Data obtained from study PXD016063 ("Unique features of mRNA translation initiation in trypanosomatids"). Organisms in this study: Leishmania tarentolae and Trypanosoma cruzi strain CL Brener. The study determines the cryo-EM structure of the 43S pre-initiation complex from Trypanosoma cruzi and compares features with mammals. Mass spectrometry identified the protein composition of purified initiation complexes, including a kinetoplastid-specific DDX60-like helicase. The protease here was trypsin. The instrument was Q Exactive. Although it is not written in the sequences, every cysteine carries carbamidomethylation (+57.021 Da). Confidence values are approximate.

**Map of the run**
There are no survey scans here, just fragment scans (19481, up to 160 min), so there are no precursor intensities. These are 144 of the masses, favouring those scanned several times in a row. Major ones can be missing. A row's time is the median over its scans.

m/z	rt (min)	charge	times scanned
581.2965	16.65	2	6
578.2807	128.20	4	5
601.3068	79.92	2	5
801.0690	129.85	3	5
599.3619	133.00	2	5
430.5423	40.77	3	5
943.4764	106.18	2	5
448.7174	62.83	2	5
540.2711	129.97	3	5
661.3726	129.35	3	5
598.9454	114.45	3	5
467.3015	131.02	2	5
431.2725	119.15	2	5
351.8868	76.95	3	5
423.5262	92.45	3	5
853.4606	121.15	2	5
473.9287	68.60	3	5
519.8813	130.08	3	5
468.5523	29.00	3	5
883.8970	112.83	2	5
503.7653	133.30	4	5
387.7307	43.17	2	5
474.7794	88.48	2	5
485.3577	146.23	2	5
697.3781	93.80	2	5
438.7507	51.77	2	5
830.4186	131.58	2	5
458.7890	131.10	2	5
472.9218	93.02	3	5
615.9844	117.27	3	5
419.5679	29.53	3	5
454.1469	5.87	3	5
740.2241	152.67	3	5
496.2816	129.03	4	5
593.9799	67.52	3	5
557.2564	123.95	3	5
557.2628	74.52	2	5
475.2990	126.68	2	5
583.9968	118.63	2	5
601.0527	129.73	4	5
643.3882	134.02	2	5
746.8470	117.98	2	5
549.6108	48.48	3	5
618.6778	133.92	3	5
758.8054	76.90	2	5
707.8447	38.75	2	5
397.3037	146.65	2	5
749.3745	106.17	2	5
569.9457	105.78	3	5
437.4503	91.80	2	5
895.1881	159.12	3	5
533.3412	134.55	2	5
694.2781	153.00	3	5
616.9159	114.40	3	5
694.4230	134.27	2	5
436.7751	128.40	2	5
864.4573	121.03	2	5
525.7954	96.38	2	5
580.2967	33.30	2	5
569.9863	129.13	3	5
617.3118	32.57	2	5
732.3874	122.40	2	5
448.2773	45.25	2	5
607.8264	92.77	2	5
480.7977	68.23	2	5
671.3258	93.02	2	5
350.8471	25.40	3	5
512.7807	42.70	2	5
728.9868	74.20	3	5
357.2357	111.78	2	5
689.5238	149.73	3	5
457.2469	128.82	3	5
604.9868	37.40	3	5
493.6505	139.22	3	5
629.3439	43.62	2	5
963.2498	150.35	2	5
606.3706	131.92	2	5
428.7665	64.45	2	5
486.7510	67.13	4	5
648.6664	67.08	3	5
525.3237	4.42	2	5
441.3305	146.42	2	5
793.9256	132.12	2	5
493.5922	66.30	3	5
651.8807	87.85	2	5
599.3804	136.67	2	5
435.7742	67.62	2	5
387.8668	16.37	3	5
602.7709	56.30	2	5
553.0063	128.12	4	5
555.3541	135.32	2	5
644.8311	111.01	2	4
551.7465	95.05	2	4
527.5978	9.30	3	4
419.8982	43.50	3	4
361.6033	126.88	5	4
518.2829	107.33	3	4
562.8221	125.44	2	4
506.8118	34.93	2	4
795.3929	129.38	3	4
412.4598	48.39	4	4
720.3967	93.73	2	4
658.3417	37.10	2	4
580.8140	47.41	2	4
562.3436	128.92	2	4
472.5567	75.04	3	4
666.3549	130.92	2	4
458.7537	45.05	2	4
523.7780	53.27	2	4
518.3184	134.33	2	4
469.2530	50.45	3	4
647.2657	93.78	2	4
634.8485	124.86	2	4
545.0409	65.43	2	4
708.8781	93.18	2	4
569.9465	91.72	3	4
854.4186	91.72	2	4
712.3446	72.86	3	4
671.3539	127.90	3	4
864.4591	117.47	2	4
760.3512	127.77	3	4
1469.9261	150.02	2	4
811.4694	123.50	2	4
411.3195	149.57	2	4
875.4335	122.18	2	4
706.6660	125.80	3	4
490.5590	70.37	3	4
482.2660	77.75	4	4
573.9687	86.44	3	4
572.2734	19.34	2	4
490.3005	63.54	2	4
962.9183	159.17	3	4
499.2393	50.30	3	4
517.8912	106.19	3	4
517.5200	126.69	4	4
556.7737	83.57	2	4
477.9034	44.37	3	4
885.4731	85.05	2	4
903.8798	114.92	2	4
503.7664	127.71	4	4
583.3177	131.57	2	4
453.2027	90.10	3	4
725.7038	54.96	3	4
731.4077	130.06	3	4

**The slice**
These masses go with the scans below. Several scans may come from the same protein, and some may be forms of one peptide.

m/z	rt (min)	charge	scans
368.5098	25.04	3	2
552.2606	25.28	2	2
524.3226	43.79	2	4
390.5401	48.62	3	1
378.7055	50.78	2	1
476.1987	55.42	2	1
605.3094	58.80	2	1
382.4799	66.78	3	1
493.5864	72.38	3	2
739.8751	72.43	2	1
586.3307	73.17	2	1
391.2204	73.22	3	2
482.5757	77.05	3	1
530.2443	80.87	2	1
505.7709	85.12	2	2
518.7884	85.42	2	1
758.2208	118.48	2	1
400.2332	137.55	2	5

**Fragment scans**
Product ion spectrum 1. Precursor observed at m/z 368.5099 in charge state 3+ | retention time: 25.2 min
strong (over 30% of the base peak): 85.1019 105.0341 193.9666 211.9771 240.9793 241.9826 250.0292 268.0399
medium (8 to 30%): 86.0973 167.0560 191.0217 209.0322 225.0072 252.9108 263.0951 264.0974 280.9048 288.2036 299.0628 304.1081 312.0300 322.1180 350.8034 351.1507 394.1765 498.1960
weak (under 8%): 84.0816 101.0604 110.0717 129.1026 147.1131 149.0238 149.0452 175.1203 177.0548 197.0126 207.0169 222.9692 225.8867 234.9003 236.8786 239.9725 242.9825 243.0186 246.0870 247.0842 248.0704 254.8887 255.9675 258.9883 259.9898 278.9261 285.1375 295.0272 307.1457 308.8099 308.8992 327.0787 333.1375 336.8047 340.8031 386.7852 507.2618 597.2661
Top hit: STHGDVLSCK
Reliability: 90%
Protein: 60S ribosomal protein L18a (Tc00.1047053506957.90, Q4DKZ4, Trypanosoma cruzi)
Matched peaks: 86.10 is imm. L/I, 394.18 is y3, 498.20 is b5, 110.07 is imm. H, 597.27 is b6, 147.11 is y1, 507.26 is y4, 129.10 is y1-H2O, 84.08 is imm. K-NH3, 307.15 is y2

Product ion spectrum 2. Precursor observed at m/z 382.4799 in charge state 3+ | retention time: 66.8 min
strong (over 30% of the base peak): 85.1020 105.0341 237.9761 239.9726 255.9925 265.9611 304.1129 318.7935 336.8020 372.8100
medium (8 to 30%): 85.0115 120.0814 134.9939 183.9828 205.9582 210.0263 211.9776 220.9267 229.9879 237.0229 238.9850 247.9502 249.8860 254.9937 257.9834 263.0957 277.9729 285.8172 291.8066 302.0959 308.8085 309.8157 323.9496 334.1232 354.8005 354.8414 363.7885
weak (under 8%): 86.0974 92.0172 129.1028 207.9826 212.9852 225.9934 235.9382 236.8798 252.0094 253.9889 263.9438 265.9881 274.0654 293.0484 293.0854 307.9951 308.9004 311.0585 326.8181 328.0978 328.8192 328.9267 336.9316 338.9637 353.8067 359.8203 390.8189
Top hit: unassigned

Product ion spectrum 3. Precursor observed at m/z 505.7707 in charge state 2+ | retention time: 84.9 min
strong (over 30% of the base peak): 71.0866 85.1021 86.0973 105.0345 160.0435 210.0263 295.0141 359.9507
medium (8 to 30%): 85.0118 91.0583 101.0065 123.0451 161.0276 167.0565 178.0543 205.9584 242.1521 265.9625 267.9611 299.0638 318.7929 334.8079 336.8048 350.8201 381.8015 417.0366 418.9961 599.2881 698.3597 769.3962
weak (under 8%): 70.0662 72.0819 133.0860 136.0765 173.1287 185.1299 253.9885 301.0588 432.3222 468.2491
Top hit: GALAVMSYAK
Reliability: 90%
Protein: Phosphoenolpyruvate carboxykinase (ATP), glycosomal (PEPCK, P51058, Trypanosoma cruzi)
Matched peaks: 86.10 is imm. L/I, 242.15 is b3, 599.29 is y5, 698.36 is y6, 769.40 is y7, 468.25 is y4, 136.08 is imm. Y, 72.08 is imm. V

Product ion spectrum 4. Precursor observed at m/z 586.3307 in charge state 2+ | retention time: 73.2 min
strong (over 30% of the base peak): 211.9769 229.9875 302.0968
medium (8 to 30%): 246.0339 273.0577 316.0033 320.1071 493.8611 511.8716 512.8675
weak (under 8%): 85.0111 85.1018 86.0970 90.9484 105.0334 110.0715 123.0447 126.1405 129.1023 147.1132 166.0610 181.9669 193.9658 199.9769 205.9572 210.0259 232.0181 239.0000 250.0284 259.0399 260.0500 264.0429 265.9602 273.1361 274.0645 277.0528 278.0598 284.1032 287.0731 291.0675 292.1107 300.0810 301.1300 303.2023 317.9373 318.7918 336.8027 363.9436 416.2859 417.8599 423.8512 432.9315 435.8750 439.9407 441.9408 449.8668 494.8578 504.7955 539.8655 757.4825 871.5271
Top hit: YHNIEVLGVK
Reliability: 90%
Protein: 60S ribosomal protein L18a (Tc00.1047053506957.90, Q4DKZ4, Trypanosoma cruzi)
Matched peaks: 301.13 is b2, 871.53 is y8, 504.80 is y9 2+, 273.14 is a2, 147.11 is y1, 110.07 is imm. H, 303.20 is y3, 757.48 is y7, 129.10 is y1-H2O, 86.10 is imm. L/I, 416.29 is y4

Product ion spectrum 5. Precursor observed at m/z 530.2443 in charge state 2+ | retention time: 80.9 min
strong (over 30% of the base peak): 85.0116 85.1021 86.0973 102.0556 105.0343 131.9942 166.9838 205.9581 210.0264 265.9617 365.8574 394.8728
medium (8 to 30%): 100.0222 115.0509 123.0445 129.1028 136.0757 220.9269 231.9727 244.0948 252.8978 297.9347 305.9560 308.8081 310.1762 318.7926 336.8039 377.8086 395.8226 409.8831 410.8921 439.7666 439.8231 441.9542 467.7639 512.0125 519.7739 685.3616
Top hit: GGEMFVEYK
Reliability: 90%
Protein: Trans-sialidase (Tc00.1047053510755.80, Q4D7Y5, Trypanosoma cruzi)
Matched peaks: 102.06 is imm. E, 244.09 is b3, 129.10 is y1-H2O, 310.18 is y2, 115.05 is b2, 685.36 is y5, 136.08 is imm. Y

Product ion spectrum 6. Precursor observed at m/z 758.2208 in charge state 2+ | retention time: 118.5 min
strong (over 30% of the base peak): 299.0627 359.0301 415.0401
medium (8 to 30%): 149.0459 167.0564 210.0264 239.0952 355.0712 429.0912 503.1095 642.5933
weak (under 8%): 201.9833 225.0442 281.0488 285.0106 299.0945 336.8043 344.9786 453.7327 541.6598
Top hit: no confident match

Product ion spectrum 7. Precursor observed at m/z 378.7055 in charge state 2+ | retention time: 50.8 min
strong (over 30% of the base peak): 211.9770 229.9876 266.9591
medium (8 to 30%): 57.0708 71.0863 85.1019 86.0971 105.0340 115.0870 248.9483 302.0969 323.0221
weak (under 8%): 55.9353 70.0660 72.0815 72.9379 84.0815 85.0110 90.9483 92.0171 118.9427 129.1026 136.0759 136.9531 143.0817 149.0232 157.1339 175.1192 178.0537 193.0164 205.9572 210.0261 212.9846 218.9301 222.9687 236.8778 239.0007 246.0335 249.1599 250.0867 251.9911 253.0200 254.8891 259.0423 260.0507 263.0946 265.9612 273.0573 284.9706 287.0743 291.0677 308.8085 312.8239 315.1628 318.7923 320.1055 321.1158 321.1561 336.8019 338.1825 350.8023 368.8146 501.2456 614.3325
Top hit: no confident match

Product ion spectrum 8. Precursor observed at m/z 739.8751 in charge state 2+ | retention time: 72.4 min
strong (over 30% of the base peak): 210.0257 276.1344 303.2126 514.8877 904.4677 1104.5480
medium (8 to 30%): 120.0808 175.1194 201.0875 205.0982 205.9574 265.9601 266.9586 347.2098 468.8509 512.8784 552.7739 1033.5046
Top hit: FGAVAENCVLDKR
Reliability: 99%
Protein: Phosphoenolpyruvate carboxykinase (ATP), glycosomal (PEPCK, P51058, Trypanosoma cruzi)
Matched peaks: 1104.55 is y9, 276.13 is b3, 303.21 is y2, 904.47 is y7, 205.10 is b2, 1033.50 is y8, 552.77 is y9 2+, 175.12 is y1, 120.08 is imm. F, 201.09 is AE internal

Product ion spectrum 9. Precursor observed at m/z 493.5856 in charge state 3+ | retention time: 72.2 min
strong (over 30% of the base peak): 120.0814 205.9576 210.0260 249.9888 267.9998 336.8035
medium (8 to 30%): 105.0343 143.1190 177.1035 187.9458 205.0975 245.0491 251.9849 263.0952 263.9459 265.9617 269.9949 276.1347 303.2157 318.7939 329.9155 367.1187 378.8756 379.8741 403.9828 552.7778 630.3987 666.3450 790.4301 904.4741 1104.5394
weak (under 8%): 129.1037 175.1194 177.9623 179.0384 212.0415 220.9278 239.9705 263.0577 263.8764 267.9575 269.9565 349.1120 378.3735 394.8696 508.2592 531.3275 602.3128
Same neutral mass as scan 8, in a different charge state and at about the same time. The peaks in common include that scan's b2, b3, y1, y2, y7, y9 and y9 2+.
Top hit: FGAVAENCVLDKR
Reliability: 99%
Protein: Phosphoenolpyruvate carboxykinase (ATP), glycosomal (PEPCK, P51058, Trypanosoma cruzi)
Matched peaks: 120.08 is imm. F, 303.22 is y2, 205.10 is b2, 630.40 is y5, 904.47 is y7, 666.35 is y12 2+, 552.78 is y9 2+, 1104.54 is y9, 790.43 is y6, 276.13 is b3, 177.10 is a2, 602.31 is y10 2+, 175.12 is y1, 508.26 is y8-H2O 2+, 531.33 is y4

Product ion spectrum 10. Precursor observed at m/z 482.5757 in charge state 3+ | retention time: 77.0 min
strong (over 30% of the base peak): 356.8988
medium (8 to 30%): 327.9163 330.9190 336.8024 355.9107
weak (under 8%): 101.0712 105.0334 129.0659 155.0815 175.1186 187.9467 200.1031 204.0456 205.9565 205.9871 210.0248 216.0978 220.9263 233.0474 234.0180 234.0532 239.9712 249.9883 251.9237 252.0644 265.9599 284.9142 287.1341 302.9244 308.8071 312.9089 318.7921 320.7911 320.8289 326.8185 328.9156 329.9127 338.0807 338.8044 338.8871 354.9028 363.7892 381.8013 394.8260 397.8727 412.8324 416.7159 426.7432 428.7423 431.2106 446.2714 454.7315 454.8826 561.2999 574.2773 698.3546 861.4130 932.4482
Top hit: AGAVSQAYHDLASR
Reliability: 90%
Protein: 60S ribosomal protein L18a (Tc00.1047053506957.90, Q4DKZ4, Trypanosoma cruzi)
Matched peaks: 574.28 is y10 2+, 932.45 is y8, 861.41 is y7, 129.07 is b2, 200.10 is b3, 698.35 is y6, 446.27 is y4, 561.30 is y5, 175.12 is y1, 101.07 is a2, 431.21 is y7 2+

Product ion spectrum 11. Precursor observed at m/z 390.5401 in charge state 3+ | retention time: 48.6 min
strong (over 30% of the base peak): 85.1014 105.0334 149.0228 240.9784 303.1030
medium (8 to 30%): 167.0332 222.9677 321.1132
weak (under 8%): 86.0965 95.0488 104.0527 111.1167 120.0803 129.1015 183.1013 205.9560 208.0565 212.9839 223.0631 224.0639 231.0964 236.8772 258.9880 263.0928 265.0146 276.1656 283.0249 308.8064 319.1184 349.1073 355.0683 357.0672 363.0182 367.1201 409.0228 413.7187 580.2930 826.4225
Top hit: LTEFVGHNPR
Reliability: 60%
Not ruled out: something unlisted 40%
Protein: Trans-sialidase (Tc00.1047053510755.80, Q4D7Y5, Trypanosoma cruzi), if the peptide is right
Matched peaks: 86.10 is imm. L/I, 580.29 is y5, 120.08 is imm. F, 413.72 is y7 2+, 826.42 is y7

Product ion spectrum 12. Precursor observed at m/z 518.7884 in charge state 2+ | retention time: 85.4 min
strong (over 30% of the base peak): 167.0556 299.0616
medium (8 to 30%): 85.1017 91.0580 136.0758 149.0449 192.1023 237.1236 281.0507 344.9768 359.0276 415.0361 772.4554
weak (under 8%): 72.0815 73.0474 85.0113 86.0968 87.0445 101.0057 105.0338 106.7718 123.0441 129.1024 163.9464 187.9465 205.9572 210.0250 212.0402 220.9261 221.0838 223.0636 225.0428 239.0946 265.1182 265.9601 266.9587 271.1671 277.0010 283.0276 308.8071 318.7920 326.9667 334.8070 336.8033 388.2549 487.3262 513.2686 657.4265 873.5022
Top hit: not identified

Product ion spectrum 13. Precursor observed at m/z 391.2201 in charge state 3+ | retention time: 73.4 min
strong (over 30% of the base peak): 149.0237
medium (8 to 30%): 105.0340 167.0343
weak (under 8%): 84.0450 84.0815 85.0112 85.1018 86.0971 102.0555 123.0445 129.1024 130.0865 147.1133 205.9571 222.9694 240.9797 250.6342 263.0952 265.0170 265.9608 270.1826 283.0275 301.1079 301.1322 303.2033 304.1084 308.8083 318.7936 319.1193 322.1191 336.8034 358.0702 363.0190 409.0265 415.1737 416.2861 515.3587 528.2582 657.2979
Same neutral mass as scan 4, in a different charge state and at about the same time. Shared peaks include that scan's b2, y1, y3 and y4.
Top hit: YHNIEVLGVK
Reliability: 90%
Protein: 60S ribosomal protein L18a (Tc00.1047053506957.90, Q4DKZ4, Trypanosoma cruzi)
Matched peaks: 86.10 is imm. L/I, 303.20 is y3, 416.29 is y4, 415.17 is b3, 102.06 is imm. E, 657.30 is b5, 147.11 is y1, 129.10 is y1-H2O, 301.13 is b2, 528.26 is b4, 84.05 is imm. E-H2O, 515.36 is y5, 84.08 is imm. K-NH3, 130.09 is y1-NH3

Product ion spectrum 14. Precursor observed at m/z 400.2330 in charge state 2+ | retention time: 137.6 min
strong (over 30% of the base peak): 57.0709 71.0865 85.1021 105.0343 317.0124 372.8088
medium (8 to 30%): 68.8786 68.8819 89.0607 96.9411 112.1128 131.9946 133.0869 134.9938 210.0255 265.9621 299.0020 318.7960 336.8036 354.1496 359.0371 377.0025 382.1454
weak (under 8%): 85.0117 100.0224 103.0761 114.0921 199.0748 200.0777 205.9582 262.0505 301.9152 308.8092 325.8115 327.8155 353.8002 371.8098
Top hit: no reliable match

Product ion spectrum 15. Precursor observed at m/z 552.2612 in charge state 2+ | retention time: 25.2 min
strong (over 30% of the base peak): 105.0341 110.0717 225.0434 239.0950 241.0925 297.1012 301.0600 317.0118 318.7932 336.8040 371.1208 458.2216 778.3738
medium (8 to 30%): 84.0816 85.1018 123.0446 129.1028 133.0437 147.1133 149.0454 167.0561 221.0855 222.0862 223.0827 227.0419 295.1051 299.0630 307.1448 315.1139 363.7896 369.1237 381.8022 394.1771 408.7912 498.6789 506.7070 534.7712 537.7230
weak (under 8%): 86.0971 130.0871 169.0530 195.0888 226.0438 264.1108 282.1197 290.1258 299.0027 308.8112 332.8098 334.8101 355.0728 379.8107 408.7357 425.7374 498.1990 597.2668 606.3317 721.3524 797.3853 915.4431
Same neutral mass as scan 1, at another charge and at about the same time. The peaks in common include that scan's b5, b6, y1, y2 and y3.
Top hit: STHGDVLSCK
Reliability: 99%
Protein: 60S ribosomal protein L18a (Tc00.1047053506957.90, Q4DKZ4, Trypanosoma cruzi)
Matched peaks: 458.22 is y8 2+, 110.07 is imm. H, 778.37 is y7, 129.10 is y1-H2O, 394.18 is y3, 147.11 is y1, 307.14 is y2, 133.04 is imm. C(cam), 84.08 is imm. K-NH3, 597.27 is b6, 86.10 is imm. L/I, 290.13 is b6-H2O 2+, 915.44 is y8, 721.35 is y6, 606.33 is y5, 498.20 is b5, 130.09 is y1-NH3, 797.39 is b8

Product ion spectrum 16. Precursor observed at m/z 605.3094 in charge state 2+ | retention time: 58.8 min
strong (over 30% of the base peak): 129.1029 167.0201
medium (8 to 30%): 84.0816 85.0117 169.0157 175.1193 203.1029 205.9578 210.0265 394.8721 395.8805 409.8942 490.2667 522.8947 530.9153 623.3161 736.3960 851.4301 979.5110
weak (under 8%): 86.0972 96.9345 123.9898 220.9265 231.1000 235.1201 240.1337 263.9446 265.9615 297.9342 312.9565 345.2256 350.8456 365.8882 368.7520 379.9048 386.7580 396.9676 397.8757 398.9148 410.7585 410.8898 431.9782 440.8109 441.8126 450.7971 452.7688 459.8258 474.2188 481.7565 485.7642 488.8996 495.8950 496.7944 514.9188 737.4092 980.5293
Top hit: TEKDIYDAVR
Reliability: 99%
Protein: Phosphoenolpyruvate carboxykinase (ATP), glycosomal (PEPCK, P51058, Trypanosoma cruzi)
Matched peaks: 851.43 is y7, 203.10 is a2, 490.27 is y8 2+, 623.32 is y5, 736.40 is y6, 979.51 is y8, 84.08 is imm. K-NH3, 175.12 is y1, 345.23 is y3, 474.22 is b4, 481.76 is y8-NH3 2+, 231.10 is b2, 86.10 is imm. L/I

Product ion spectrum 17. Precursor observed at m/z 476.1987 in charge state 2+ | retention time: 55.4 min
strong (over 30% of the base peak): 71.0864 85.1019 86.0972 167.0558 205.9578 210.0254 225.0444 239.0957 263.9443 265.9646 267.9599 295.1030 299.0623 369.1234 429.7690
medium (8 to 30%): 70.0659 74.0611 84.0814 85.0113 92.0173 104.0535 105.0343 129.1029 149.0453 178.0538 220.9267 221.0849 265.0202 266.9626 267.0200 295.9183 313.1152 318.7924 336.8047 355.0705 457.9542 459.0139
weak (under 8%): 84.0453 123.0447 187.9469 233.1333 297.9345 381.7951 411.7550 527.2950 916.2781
Top hit: no confident match

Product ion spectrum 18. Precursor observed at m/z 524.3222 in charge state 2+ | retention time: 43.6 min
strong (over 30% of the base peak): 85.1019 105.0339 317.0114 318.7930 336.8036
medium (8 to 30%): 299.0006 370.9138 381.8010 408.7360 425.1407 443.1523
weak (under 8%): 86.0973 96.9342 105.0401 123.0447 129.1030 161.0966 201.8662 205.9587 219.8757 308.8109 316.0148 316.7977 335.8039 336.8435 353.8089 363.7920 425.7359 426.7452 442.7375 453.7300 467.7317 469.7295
Top hit: unassigned

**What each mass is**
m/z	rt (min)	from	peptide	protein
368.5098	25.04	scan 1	STHGDVLSCK	60S ribosomal protein L18a (Q4DKZ4)
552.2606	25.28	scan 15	STHGDVLSCK	60S ribosomal protein L18a (Q4DKZ4)
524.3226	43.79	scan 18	unlabelled	-
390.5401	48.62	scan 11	LTEFVGHNPR (uncertain)	Trans-sialidase (Q4D7Y5), if the peptide is right
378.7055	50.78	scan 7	unlabelled	-
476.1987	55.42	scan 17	unlabelled	-
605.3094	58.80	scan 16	TEKDIYDAVR	PEPCK
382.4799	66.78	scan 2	unlabelled	-
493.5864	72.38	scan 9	FGAVAENCVLDKR	PEPCK
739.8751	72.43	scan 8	FGAVAENCVLDKR	PEPCK
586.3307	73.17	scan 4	YHNIEVLGVK	60S ribosomal protein L18a (Q4DKZ4)
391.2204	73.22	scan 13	YHNIEVLGVK	60S ribosomal protein L18a (Q4DKZ4)
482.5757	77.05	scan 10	AGAVSQAYHDLASR	60S ribosomal protein L18a (Q4DKZ4)
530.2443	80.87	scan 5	GGEMFVEYK	Trans-sialidase (Q4D7Y5)
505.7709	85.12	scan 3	GALAVMSYAK	PEPCK
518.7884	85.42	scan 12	unlabelled	-
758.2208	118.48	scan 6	unlabelled	-
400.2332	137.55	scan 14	unlabelled	-

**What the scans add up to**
- Scans 1, 4, 10, 13 and 15: 3 peptides of 60S ribosomal protein L18a (Tc00.1047053506957.90, Q4DKZ4, Trypanosoma cruzi). These scans cover residues 55-64, 102-115 and 120-129 of its 179 residues.
- Scans 3, 8, 9 and 16: 3 peptides of Phosphoenolpyruvate carboxykinase (ATP), glycosomal (PEPCK, P51058, Trypanosoma cruzi). These scans cover residues 31-40 and 269-291 of its 472 residues.